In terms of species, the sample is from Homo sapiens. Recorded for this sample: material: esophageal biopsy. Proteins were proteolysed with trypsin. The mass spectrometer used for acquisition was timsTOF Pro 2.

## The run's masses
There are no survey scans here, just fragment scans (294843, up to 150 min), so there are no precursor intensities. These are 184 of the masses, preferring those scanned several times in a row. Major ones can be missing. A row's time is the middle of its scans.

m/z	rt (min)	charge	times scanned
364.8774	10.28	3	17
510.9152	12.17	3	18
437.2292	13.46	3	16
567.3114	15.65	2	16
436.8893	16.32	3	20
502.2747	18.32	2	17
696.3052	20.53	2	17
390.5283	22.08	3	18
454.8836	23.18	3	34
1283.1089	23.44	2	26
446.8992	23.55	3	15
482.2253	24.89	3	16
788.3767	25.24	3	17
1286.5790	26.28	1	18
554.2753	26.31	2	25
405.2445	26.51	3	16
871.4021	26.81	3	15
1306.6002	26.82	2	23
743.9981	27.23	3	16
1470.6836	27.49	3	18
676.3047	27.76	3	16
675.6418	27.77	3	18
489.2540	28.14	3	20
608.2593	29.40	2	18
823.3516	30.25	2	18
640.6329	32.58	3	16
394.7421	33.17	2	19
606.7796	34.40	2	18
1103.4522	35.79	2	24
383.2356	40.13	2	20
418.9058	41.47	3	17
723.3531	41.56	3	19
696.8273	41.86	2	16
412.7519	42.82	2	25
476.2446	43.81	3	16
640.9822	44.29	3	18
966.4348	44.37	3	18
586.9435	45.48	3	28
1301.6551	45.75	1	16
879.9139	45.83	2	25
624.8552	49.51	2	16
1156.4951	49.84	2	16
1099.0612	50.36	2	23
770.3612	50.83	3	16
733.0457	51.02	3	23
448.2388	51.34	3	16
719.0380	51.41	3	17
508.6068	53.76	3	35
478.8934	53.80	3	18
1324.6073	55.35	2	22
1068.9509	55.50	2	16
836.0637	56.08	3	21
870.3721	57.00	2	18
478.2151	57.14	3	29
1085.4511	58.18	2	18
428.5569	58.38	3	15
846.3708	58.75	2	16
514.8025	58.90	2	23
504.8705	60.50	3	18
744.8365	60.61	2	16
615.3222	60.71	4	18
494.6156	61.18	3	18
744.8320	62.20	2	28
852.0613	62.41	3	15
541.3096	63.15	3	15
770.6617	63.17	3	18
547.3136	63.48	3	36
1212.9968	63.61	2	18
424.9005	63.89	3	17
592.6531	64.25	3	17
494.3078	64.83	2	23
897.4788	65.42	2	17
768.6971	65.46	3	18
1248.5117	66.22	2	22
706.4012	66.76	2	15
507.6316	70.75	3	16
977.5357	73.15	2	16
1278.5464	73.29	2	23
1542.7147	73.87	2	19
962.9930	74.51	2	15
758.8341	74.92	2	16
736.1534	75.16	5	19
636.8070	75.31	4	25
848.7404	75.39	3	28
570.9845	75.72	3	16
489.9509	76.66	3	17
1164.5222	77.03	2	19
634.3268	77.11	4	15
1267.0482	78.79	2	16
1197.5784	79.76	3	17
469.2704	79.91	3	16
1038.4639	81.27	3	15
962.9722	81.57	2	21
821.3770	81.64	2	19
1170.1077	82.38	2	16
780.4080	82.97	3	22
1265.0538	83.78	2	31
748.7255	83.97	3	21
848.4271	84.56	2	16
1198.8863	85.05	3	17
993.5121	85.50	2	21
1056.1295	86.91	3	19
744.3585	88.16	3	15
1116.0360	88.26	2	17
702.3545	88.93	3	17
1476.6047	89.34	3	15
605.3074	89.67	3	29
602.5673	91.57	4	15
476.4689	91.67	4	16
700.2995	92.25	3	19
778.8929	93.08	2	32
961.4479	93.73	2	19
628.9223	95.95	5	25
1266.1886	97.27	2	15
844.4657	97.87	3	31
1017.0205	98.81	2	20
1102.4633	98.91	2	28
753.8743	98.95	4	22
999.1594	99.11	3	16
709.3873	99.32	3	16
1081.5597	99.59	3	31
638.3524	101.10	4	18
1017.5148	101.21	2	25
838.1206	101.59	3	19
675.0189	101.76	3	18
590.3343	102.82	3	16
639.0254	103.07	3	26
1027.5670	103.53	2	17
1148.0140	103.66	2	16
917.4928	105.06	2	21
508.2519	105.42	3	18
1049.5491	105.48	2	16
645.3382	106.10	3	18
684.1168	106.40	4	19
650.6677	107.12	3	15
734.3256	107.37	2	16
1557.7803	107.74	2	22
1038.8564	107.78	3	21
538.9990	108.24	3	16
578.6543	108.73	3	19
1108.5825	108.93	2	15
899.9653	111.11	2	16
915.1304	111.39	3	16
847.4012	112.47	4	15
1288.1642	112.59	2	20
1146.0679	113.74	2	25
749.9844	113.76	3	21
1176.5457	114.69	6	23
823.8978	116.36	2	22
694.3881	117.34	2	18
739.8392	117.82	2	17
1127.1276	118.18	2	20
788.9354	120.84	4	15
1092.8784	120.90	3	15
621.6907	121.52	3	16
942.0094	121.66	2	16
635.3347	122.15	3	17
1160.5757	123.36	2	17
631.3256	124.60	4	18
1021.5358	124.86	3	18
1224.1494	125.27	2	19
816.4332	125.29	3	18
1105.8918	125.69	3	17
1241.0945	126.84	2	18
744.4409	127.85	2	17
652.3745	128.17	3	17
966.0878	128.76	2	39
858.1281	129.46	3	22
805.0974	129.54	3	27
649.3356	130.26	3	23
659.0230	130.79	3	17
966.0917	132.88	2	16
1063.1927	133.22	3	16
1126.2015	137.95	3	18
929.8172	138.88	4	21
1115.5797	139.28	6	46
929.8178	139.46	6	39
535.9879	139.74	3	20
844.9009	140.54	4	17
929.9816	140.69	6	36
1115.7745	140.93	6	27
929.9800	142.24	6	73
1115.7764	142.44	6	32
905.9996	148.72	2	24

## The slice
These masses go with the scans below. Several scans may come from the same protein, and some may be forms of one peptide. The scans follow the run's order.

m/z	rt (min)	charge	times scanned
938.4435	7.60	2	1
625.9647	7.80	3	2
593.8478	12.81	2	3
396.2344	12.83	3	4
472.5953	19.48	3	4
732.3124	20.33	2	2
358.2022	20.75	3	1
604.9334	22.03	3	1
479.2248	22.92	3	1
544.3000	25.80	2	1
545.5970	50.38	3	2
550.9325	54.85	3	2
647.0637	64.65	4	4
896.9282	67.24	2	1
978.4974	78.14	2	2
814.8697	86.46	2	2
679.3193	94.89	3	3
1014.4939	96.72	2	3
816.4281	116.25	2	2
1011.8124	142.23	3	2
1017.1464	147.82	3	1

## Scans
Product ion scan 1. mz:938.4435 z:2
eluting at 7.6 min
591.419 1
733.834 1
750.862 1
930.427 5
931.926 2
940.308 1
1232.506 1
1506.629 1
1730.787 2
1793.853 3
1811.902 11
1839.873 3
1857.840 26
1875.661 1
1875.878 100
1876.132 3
Proposed peptide: QKLQEQQQQM(ox)EAQDK (confidence 60%)
Annotated peaks: 1232.51 -> y10-NH3; 1506.63 -> y12; 1730.79 -> y14-NH3; 1875.88 -> prec

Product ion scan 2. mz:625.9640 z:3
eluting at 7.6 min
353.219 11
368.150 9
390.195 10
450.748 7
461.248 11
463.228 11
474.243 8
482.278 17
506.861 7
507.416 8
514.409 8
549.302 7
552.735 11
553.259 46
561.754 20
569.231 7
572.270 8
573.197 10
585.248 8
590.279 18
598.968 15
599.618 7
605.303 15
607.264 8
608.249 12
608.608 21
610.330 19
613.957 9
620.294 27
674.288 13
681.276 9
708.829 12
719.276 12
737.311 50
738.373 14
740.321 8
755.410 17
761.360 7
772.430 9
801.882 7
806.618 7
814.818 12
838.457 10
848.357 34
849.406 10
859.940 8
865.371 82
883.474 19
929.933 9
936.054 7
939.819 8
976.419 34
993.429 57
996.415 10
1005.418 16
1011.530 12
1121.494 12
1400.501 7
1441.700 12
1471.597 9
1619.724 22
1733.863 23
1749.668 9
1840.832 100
Proposed peptide: QKLQEQQQQM(ox)EAQDK (confidence 99%)
Annotated peaks: 353.22 -> b3-NH3; 390.20 -> y3; 552.74 -> y9-NH3²⁺; 572.27 -> y5-H2O; 590.28 -> y5; 610.33 -> b5-NH3; 620.29 -> prec-NH3³⁺; 681.28 -> y11-NH3²⁺; 737.31 -> y6; 738.37 -> b6-NH3; 755.41 -> b6; 848.36 -> y7-NH3; 865.37 -> y7; 883.47 -> b7; 976.42 -> y8-NH3; 993.43 -> y8; 1011.53 -> b8; 1121.49 -> y9; 1619.72 -> y13

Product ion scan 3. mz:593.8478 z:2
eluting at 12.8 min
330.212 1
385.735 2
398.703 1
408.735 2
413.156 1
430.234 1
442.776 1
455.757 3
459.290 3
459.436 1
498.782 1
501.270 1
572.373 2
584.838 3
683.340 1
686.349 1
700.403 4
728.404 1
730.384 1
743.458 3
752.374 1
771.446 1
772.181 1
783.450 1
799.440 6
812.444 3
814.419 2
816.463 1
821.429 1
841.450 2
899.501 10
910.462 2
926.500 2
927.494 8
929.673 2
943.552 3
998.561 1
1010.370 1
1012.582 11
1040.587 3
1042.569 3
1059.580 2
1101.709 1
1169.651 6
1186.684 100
Proposed peptide: SRKENIAQLK (confidence 99%)
Annotated peaks: 459.29 -> y4; 501.27 -> b4; 572.37 -> y5; 584.84 -> prec-H2O²⁺; 700.40 -> a6; 728.40 -> b6; 771.45 -> a7; 799.44 -> b7; 899.50 -> a8; 910.46 -> b8-NH3; 927.49 -> b8; 943.55 -> y8; 1012.58 -> a9; 1040.59 -> b9; 1186.68 -> prec

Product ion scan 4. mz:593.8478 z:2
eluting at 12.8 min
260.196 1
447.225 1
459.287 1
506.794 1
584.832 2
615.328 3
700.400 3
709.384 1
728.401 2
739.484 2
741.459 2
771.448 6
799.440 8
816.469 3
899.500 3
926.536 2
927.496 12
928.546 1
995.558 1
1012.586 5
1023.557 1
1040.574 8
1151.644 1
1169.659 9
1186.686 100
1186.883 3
The same precursor as scan 3 and at about the same time. The peaks in common include scan 3's b6, b7, b8, b9 and y4.
Proposed peptide: SRKENIAQLK (confidence 99%)
Annotated peaks: 260.20 -> y2; 459.29 -> y4; 584.83 -> prec-H2O²⁺; 615.33 -> b5; 728.40 -> b6; 771.45 -> a7; 799.44 -> b7; 899.50 -> a8; 926.54 -> y8-NH3; 927.50 -> b8; 1012.59 -> a9; 1023.56 -> b9-NH3; 1040.57 -> b9; 1186.69 -> prec

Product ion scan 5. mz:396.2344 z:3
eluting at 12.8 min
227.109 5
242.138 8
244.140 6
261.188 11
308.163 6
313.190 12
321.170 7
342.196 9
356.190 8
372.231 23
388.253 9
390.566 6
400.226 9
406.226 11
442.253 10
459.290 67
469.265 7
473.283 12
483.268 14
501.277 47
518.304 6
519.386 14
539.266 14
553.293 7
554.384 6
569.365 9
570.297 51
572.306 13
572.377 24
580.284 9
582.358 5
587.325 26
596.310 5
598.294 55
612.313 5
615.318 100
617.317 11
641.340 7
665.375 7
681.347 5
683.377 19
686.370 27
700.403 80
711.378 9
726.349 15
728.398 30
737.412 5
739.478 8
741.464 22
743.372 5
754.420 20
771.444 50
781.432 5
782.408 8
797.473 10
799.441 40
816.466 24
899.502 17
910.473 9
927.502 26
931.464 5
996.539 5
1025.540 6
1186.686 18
The same neutral mass as scan 3, at another charge and at about the same time. Recurring here: that scan's b4, b6, b7, b8, y4 and y5.
Proposed peptide: SRKENIAQLK (confidence 99%)
Annotated peaks: 242.14 -> b4-H2O²⁺; 244.14 -> b2; 308.16 -> b5²⁺; 356.19 -> b6-NH3²⁺; 372.23 -> b3; 388.25 -> y3; 390.57 -> prec-NH3³⁺; 400.23 -> b7²⁺; 459.29 -> y4; 473.28 -> a4; 483.27 -> b4-H2O; 501.28 -> b4; 572.38 -> y5; 587.33 -> a5; 598.29 -> b5-NH3; 615.32 -> b5; 700.40 -> a6; 711.38 -> b6-NH3; 728.40 -> b6; 771.44 -> a7; 781.43 -> b7-H2O; 782.41 -> b7-NH3; 799.44 -> b7; 899.50 -> a8; 910.47 -> b8-NH3; 927.50 -> b8; 1186.69 -> prec

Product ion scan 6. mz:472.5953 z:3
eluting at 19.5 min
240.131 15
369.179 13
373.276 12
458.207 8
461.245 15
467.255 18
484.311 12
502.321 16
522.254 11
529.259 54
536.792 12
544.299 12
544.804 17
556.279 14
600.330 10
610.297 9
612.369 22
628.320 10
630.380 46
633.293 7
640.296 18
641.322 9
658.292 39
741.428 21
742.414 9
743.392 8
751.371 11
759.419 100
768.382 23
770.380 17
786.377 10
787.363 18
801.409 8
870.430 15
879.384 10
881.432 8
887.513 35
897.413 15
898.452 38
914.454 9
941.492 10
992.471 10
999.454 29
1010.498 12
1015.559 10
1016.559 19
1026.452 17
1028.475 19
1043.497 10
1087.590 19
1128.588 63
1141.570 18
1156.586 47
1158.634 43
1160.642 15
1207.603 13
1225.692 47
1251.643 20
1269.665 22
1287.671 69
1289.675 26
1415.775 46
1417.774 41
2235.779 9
Proposed peptide: KEAAEKEQELLK (confidence 99%)
Annotated peaks: 240.13 -> b2-H2O; 373.28 -> y3; 484.31 -> y4-H2O; 502.32 -> y4; 522.25 -> b9²⁺; 529.26 -> b5; 544.30 -> y9²⁺; 612.37 -> y5-H2O; 630.38 -> y5; 759.42 -> y6; 768.38 -> b7-H2O; 887.51 -> y7; 914.45 -> b8; 1016.56 -> y8; 1043.50 -> b9; 1087.59 -> y9; 1128.59 -> a10; 1156.59 -> b10; 1158.63 -> y10; 1251.64 -> b11-H2O; 1269.67 -> b11; 1287.67 -> y11; 1415.78 -> prec

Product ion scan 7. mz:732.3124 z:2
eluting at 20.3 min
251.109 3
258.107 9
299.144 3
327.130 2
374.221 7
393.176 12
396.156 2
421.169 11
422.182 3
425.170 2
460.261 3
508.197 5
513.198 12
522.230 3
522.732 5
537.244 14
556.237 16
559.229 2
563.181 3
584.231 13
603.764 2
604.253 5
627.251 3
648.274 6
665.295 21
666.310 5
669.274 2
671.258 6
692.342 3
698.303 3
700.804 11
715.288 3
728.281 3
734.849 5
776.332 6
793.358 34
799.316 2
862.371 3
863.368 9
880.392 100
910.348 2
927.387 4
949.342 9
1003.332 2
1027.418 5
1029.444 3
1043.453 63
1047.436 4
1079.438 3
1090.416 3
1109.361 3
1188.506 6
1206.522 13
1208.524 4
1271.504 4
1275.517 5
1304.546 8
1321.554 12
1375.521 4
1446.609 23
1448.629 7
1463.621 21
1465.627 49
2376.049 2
Proposed peptide: AADYYSQQM(diox)AQR (confidence 90%)
Annotated peaks: 258.11 -> b3; 327.13 -> int(YY); 374.22 -> y3; 393.18 -> a4; 421.17 -> b4; 513.20 -> int(ADYY); 522.23 -> y8²⁺; 537.24 -> y4; 556.24 -> a5; 584.23 -> b5; 603.76 -> y9²⁺; 648.27 -> y5-NH3; 665.30 -> y5; 671.26 -> b6; 776.33 -> y6-NH3; 793.36 -> y6; 799.32 -> b7; 862.37 -> y7-H2O; 863.37 -> y7-NH3; 880.39 -> y7; 910.35 -> b8-NH3; 927.39 -> b8; 1043.45 -> y8; 1090.42 -> b9; 1188.51 -> y9-H2O; 1206.52 -> y9; 1271.50 -> b11-H2O; 1304.55 -> y10-NH3; 1321.55 -> y10; 1463.62 -> prec

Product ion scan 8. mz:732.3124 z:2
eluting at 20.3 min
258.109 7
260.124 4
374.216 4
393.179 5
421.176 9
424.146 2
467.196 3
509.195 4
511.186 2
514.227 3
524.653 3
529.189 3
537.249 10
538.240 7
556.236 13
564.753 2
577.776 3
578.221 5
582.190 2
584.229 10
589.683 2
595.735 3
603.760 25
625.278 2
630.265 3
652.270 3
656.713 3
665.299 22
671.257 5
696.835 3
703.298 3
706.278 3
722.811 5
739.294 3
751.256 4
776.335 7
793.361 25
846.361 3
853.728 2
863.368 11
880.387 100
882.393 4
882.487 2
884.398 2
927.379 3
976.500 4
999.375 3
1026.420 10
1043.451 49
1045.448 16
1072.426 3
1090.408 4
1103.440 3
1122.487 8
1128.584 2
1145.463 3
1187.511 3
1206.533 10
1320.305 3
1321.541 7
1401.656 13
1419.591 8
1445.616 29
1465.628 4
Same precursor as scan 7 and at about the same time. Shared peaks include that scan's y4, y5, y6, y7, y8, y9, y9²⁺ and y10.
Proposed peptide: AADYYSQQM(diox)AQR (confidence 90%)
Annotated peaks: 258.11 -> b3; 374.22 -> y3; 421.18 -> b4; 529.19 -> int(DYYS); 537.25 -> y4; 556.24 -> a5; 584.23 -> b5; 603.76 -> y9²⁺; 652.27 -> y10-H2O²⁺; 665.30 -> y5; 671.26 -> b6; 776.34 -> y6-NH3; 793.36 -> y6; 863.37 -> y7-NH3; 880.39 -> y7; 927.38 -> b8; 1026.42 -> y8-NH3; 1043.45 -> y8; 1090.41 -> b9; 1206.53 -> y9; 1321.54 -> y10

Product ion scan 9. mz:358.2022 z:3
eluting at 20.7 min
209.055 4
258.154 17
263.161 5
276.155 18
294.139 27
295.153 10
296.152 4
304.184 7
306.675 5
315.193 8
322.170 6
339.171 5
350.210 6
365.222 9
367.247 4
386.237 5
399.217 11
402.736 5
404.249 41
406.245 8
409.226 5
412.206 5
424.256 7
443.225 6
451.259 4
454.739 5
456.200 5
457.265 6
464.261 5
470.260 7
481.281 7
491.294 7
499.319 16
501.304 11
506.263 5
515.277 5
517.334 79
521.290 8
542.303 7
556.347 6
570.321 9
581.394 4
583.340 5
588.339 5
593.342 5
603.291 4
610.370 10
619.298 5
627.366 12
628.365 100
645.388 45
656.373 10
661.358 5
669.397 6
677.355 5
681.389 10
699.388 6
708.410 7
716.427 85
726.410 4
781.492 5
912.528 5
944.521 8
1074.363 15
Proposed peptide: ENIAQLKEK (confidence 99%)
Annotated peaks: 276.16 -> y2; 386.24 -> y3-H2O; 404.25 -> y3; 454.74 -> b8-H2O²⁺; 499.32 -> y4-H2O; 517.33 -> y4; 628.37 -> y5-NH3; 645.39 -> y5; 716.43 -> y6

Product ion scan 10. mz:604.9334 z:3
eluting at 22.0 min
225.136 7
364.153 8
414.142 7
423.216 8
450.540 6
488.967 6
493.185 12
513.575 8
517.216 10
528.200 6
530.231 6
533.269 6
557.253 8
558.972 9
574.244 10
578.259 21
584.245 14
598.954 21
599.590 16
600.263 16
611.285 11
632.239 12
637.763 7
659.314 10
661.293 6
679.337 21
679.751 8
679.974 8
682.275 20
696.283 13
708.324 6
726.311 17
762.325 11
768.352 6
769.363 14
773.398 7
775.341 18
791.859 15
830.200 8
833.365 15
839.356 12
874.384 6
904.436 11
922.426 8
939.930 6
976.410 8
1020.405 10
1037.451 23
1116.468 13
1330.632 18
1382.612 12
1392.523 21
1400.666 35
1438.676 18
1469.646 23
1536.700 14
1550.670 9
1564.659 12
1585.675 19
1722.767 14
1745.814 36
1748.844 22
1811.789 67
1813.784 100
Proposed peptide: M(ox)EHSFKDENQEFQK (confidence 85%)
Annotated peaks: 414.14 -> b3; 533.27 -> y4-H2O; 584.25 -> b5-CH4SO; 679.34 -> y5; 696.28 -> b11²⁺; 833.37 -> y13²⁺; 922.43 -> y7; 1020.41 -> b8; 1037.45 -> y8; 1382.61 -> y11-NH3; 1536.70 -> y12

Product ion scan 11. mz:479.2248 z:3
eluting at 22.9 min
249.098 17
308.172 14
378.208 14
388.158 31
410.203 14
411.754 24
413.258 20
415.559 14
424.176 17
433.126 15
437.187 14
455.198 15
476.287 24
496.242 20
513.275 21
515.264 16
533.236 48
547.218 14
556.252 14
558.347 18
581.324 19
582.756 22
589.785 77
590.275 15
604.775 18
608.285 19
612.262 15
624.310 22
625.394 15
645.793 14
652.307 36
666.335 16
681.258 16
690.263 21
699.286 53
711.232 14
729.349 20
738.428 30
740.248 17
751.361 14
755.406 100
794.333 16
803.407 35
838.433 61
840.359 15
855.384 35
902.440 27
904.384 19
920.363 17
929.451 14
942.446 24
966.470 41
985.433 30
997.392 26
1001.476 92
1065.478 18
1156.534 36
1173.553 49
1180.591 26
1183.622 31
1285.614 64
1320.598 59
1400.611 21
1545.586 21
Proposed peptide: EQIM(diox)M(ox)LEHTQK (confidence 90%)
Annotated peaks: 378.21 -> y6²⁺; 496.24 -> y4-NH3; 513.28 -> y4; 533.24 -> y8²⁺; 589.79 -> y9²⁺; 624.31 -> y5-H2O; 681.26 -> b5; 755.41 -> y6; 794.33 -> b6; 902.44 -> y7; 1001.48 -> y8-CH4SO; 1065.48 -> y8

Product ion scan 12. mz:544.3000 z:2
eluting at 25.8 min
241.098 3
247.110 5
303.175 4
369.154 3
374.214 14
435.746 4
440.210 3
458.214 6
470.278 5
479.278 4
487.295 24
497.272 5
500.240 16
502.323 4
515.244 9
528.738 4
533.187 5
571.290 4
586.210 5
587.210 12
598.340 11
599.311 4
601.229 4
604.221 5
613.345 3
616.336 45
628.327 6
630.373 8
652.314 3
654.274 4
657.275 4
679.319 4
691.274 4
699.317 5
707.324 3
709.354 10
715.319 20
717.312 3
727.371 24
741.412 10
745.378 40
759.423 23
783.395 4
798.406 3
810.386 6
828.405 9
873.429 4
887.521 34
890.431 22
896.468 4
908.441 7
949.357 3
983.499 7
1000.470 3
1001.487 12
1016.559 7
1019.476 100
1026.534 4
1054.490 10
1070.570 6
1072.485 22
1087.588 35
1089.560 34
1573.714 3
Against scan 6, the neutral mass is about 328.18 Da lighter. Recurring here: scan 6's y4, y5, y6, y7 and y8. Moved by the same mass: that scan's b9 to 715.32 (b6 here), b10 to 828.41 (b7 here).
Proposed peptide: AEKEQELLK (confidence 99%)
Annotated peaks: 435.75 -> y7-NH3²⁺; 440.21 -> b4-H2O; 502.32 -> y4; 613.35 -> y5-NH3; 630.37 -> y5; 715.32 -> b6; 741.41 -> y6-H2O; 759.42 -> y6; 810.39 -> b7-H2O; 828.41 -> b7; 887.52 -> y7; 1016.56 -> y8

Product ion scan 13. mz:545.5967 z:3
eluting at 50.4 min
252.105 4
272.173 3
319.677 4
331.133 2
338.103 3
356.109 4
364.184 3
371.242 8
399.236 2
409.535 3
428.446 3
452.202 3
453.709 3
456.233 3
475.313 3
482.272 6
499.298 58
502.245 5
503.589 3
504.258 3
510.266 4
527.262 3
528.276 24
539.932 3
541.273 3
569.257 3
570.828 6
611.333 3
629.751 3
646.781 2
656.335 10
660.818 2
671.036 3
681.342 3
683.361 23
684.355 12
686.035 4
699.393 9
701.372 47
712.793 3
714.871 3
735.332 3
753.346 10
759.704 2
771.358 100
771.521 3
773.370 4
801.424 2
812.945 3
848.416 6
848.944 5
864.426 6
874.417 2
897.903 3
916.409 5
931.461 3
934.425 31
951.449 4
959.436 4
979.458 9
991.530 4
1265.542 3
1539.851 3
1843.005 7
Proposed peptide: ERIEQDYW(ox)QVPR (confidence 90%)
Annotated peaks: 272.17 -> y2; 371.24 -> y3; 399.24 -> b3; 482.27 -> y4-NH3; 499.30 -> y4; 510.27 -> b4-H2O; 527.26 -> int(W(ox)QVP); 528.28 -> b4; 539.93 -> prec-NH3³⁺; 656.34 -> b5; 684.36 -> y5-NH3; 701.37 -> y5; 753.35 -> b6-H2O; 771.36 -> b6; 864.43 -> y6; 916.41 -> b7-H2O; 934.43 -> b7; 979.46 -> y7

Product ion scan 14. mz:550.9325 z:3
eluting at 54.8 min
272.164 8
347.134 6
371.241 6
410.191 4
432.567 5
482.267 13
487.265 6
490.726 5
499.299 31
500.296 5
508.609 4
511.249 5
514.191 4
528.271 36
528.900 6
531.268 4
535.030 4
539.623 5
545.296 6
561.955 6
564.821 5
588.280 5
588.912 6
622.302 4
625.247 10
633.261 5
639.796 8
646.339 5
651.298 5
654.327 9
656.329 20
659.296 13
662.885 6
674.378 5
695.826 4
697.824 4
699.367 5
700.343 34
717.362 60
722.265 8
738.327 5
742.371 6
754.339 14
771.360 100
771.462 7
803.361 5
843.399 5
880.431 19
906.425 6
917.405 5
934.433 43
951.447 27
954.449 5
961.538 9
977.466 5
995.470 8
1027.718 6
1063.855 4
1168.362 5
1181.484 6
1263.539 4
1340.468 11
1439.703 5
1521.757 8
Compared with scan 13, this peptide measures about 16.01 Da heavier. Recurring here: that scan's b4, b5, b6, b7, y3 and y4. Moved by the same mass: that scan's y6 to 880.43, y7 to 995.47.
Proposed peptide: ERIEQDYW(diox)QVPR (confidence 90%)
Annotated peaks: 347.13 -> int(W(diox)Q); 371.24 -> y3; 482.27 -> y4-NH3; 499.30 -> y4; 511.25 -> b4-NH3; 528.27 -> b4; 656.33 -> b5; 700.34 -> y5-NH3; 717.36 -> y5; 754.34 -> b6-NH3; 771.36 -> b6; 880.43 -> y6; 917.41 -> b7-NH3; 934.43 -> b7; 977.47 -> y7-H2O; 995.47 -> y7; 1263.54 -> b9-NH3; 1521.76 -> y11

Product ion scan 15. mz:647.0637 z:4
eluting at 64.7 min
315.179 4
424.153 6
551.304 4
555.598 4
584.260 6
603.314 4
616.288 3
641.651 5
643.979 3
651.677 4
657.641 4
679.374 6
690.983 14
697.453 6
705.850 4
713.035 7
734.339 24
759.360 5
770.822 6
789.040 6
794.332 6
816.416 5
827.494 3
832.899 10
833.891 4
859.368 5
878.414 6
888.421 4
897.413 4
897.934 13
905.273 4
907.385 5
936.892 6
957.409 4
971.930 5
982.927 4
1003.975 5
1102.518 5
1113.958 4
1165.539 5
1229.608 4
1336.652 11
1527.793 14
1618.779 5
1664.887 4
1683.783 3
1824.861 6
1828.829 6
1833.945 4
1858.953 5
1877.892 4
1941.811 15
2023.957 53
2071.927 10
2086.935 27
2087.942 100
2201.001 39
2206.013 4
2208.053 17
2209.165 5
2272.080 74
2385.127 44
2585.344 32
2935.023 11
Proposed peptide: EAIAIFM(ox)EHSFKDENQEFQKK (confidence 90%)
Annotated peaks: 424.15 -> int(FM(ox)E); 555.60 -> b14³⁺; 679.37 -> y5; 734.34 -> y17³⁺; 759.36 -> b13-H2O²⁺; 832.90 -> b14²⁺; 888.42 -> y14-H2O²⁺; 897.41 -> y14²⁺; 1165.54 -> y9; 2087.94 -> y16; 2201.00 -> y17; 2208.05 -> y18-CH4SO; 2272.08 -> y18; 2385.13 -> y19

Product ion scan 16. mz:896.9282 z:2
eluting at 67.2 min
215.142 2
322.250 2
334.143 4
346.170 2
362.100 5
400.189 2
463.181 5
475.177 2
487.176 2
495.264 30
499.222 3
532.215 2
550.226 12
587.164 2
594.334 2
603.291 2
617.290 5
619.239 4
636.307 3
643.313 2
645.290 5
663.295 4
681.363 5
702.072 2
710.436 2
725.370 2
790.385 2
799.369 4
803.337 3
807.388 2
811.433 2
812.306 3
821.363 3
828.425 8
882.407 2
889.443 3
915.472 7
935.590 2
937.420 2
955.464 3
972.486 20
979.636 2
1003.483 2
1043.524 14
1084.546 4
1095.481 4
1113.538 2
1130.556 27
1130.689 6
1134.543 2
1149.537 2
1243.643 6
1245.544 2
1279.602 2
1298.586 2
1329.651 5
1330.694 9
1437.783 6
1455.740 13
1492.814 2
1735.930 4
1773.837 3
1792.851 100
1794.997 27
Proposed peptide: GLM(diox)ESISAGSFSVPGGHK (confidence 85%)
Annotated peaks: 334.14 -> b3; 463.18 -> b4; 495.26 -> y5; 532.22 -> b5-H2O; 550.23 -> b5; 594.33 -> y6; 645.29 -> b6-H2O; 663.30 -> b6; 681.36 -> y7; 821.36 -> b8; 828.43 -> y8; 915.47 -> y9; 955.46 -> y10-NH3; 972.49 -> y10; 1043.52 -> y11; 1113.54 -> y12-NH3; 1130.56 -> y12; 1243.64 -> y13; 1298.59 -> b13; 1330.69 -> y14; 1792.85 -> prec

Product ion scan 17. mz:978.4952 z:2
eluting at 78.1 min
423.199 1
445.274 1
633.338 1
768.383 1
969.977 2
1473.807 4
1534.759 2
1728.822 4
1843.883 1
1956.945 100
Proposed peptide: LNGHPITEDEYLENALK (confidence 60%)
Annotated peaks: 445.27 -> y4; 969.98 -> prec-NH3²⁺; 1534.76 -> y13; 1728.82 -> y15

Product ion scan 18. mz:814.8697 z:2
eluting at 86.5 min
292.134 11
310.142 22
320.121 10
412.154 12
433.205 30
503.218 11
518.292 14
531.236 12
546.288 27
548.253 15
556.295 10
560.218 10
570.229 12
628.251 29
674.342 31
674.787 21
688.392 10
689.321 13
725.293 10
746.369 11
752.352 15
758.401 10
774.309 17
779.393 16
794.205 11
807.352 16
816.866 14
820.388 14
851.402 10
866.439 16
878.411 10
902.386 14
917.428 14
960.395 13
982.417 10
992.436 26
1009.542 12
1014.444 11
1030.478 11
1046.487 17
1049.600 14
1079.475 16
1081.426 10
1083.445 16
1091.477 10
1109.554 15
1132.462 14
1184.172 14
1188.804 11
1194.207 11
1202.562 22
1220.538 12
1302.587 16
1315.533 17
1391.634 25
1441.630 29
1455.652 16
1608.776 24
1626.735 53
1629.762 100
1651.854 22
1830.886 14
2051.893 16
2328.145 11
Proposed peptide: GDFLLQNEESSVQY (confidence 99%)
Annotated peaks: 292.13 -> a3; 310.14 -> y2; 320.12 -> b3; 433.21 -> b4; 518.29 -> a5; 546.29 -> b5; 674.34 -> b6; 917.43 -> b8; 1046.49 -> b9; 1083.45 -> y9; 1220.54 -> b11; 1302.59 -> b12-NH3

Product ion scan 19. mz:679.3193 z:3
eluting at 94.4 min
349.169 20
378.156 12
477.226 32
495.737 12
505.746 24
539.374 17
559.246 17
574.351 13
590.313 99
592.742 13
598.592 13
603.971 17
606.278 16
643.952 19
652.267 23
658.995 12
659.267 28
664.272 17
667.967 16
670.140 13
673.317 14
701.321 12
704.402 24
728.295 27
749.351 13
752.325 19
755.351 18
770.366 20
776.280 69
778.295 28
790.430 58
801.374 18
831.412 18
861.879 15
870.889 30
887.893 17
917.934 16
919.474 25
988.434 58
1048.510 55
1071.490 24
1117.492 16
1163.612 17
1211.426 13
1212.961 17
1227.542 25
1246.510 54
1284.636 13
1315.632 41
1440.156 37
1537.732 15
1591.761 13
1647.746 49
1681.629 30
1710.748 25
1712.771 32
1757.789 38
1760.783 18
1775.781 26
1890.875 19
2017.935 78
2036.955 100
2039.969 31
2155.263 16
Proposed peptide: FLESQM(ox)VIEESILQSDK and an aluminium ion in place of three protons (+23.958 Da), position not fixed by the fragments (confidence 90%)
Annotated peaks: 349.17 -> y3; 477.23 -> y4; 590.31 -> y5; 673.32 -> prec-H2O³⁺; 776.28 -> b6; 790.43 -> y7; 919.47 -> y8; 988.43 -> b8; 1048.51 -> y9; 1117.49 -> b9; 1246.51 -> b10; 1757.79 -> b15-NH3; 1775.78 -> y15

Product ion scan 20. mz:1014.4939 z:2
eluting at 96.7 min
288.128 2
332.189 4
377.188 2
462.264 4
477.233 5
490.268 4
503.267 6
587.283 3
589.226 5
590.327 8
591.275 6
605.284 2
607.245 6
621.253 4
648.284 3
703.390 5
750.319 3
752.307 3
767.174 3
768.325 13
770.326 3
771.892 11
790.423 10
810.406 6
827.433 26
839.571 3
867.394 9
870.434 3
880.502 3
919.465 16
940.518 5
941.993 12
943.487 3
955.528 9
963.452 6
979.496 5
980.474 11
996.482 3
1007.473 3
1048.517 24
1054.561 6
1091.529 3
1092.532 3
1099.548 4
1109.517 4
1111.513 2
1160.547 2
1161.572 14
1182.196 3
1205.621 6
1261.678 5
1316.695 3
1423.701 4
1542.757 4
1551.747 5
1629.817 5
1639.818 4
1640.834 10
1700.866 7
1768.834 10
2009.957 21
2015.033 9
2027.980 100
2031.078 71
Relative to scan 19, the neutral mass is about 7.96 Da lighter. Recurring here: that scan's y7, y8 and y9. Shifted by that mass: scan 19's b6 to 768.33, b8 to 980.47, b9 to 1109.52.
Proposed peptide: FLESQM(diox)VIEESILQSDK (confidence 90%)
Annotated peaks: 477.23 -> b4; 587.28 -> b5-H2O; 605.28 -> b5; 703.39 -> y6; 750.32 -> b6-H2O; 768.33 -> b6; 790.42 -> y7; 867.39 -> b7; 919.47 -> y8; 963.45 -> b8-NH3; 980.47 -> b8; 1048.52 -> y9; 1091.53 -> b9-H2O; 1092.53 -> b9-H2O 13C; 1109.52 -> b9; 1423.70 -> y12; 1551.75 -> b13; 2027.98 -> prec

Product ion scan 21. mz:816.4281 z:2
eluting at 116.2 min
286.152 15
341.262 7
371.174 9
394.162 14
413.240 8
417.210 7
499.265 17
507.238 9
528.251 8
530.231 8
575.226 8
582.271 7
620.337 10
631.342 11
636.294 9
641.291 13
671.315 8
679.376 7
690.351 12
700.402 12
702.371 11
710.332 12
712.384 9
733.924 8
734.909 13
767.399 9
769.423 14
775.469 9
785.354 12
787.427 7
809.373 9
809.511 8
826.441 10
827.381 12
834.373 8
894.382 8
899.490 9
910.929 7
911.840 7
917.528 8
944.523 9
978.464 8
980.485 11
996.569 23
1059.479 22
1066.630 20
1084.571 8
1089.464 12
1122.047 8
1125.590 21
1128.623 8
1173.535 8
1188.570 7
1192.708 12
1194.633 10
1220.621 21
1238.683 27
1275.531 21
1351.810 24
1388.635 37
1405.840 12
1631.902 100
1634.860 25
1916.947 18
Proposed peptide: VKLPTDTLQELLDM(ox) (confidence 40%)
Annotated peaks: 394.16 -> y3; 636.29 -> y5; 978.46 -> y8; 996.57 -> b9; 1238.68 -> b11; 1351.81 -> b12

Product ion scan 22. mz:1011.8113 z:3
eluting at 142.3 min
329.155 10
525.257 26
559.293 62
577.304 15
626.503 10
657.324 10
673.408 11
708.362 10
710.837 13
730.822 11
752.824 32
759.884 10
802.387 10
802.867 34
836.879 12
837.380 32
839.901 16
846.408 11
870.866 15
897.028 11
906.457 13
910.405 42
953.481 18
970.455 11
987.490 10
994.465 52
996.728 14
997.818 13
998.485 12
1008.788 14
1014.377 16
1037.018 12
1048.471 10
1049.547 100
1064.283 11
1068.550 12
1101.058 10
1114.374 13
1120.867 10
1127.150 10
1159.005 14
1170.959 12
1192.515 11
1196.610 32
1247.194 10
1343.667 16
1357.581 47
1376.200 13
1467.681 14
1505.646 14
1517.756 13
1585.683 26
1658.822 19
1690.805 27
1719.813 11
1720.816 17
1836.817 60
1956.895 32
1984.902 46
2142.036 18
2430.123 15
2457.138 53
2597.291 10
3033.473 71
Proposed peptide: SSPRPDGVEDSTEFVSFFPDFLW(ox)TVR (confidence 35%)
Annotated peaks: 559.29 -> y4-H2O; 577.30 -> y4; 752.82 -> b14²⁺; 836.88 -> b16-H2O²⁺; 837.38 -> b16-NH3²⁺; 910.41 -> b17-H2O²⁺; 1049.55 -> y8; 1196.61 -> y9; 1343.67 -> y10; 1357.58 -> b13; 1585.68 -> b15-H2O; 1658.82 -> y13-H2O; 1956.90 -> a18; 1984.90 -> b18; 2457.14 -> b22

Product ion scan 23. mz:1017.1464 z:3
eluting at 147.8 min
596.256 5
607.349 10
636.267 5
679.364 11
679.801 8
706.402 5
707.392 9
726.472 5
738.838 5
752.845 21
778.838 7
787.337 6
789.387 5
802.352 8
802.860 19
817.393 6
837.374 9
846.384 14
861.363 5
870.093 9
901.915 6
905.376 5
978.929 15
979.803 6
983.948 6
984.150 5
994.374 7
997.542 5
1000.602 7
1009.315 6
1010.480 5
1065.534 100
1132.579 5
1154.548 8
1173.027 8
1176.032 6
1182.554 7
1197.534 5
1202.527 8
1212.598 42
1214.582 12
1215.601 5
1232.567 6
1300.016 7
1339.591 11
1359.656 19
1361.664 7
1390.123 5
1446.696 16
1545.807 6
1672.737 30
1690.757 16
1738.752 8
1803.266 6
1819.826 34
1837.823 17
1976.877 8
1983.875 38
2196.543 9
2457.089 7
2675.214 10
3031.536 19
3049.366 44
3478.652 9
Proposed peptide: SSPRPDGVEDSTEFVSFFPDFLW(diox)TVR (confidence 35%)
Annotated peaks: 706.40 -> y5; 752.85 -> b14²⁺; 802.35 -> b15²⁺; 837.37 -> b16-NH3²⁺; 983.95 -> b18-H2O²⁺; 1065.53 -> y8; 1212.60 -> y9; 1339.59 -> b13-H2O; 1359.66 -> y10; 1446.70 -> y11; 1672.74 -> b16-H2O; 1690.76 -> b16; 1819.83 -> b17-H2O; 1837.82 -> b17; 2457.09 -> b22; 2675.21 -> b23

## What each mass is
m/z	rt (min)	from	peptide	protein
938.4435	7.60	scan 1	QKLQEQQQQM(ox)EAQDK (uncertain)	GBP6, if the peptide is right
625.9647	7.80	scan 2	QKLQEQQQQM(ox)EAQDK	GBP6
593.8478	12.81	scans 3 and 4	SRKENIAQLK	GBP6
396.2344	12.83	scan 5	SRKENIAQLK	GBP6
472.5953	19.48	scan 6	KEAAEKEQELLK	GBP6
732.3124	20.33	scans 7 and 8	AADYYSQQM(diox)AQR	GBP6
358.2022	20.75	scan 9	ENIAQLKEK	GBP6
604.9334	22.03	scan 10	M(ox)EHSFKDENQEFQK	GBP6
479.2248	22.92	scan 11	EQIM(diox)M(ox)LEHTQK	GBP6
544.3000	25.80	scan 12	AEKEQELLK	GBP6
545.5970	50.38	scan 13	ERIEQDYW(ox)QVPR	GBP6
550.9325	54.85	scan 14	ERIEQDYW(diox)QVPR	GBP6
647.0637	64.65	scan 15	EAIAIFM(ox)EHSFKDENQEFQKK	GBP6
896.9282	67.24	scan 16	GLM(diox)ESISAGSFSVPGGHK	GBP6
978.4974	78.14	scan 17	LNGHPITEDEYLENALK (uncertain)	GBP6, if the peptide is right
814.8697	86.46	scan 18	GDFLLQNEESSVQY	GBP6
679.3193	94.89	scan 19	FLESQM(ox)VIEESILQSDK and an aluminium ion in place of three protons (+23.958 Da), position not fixed by the fragments	GBP6
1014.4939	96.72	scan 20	FLESQM(diox)VIEESILQSDK	GBP6
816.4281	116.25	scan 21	VKLPTDTLQELLDM(ox) (only a guess)	GBP6, if the peptide is right
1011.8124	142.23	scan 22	SSPRPDGVEDSTEFVSFFPDFLW(ox)TVR (only a guess)	GBP6, if the peptide is right
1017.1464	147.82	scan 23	SSPRPDGVEDSTEFVSFFPDFLW(diox)TVR (only a guess)	GBP6, if the peptide is right

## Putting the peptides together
- Scans 2, 3, 4, 5, 6, 7, 8, 9, 10, 11, 12, 13, 14, 15, 16, 18, 19 and 20: 13 peptides of Guanylate-binding protein 6 (GBP6, Q6ZN66). These scans cover residues 330-341, 362-382, 392-405, 416-433, 440-451, 463-479, 495-533 and 544-554 of its 633 residues. Scans 1, 17, 21, 22 and 23 may belong here too.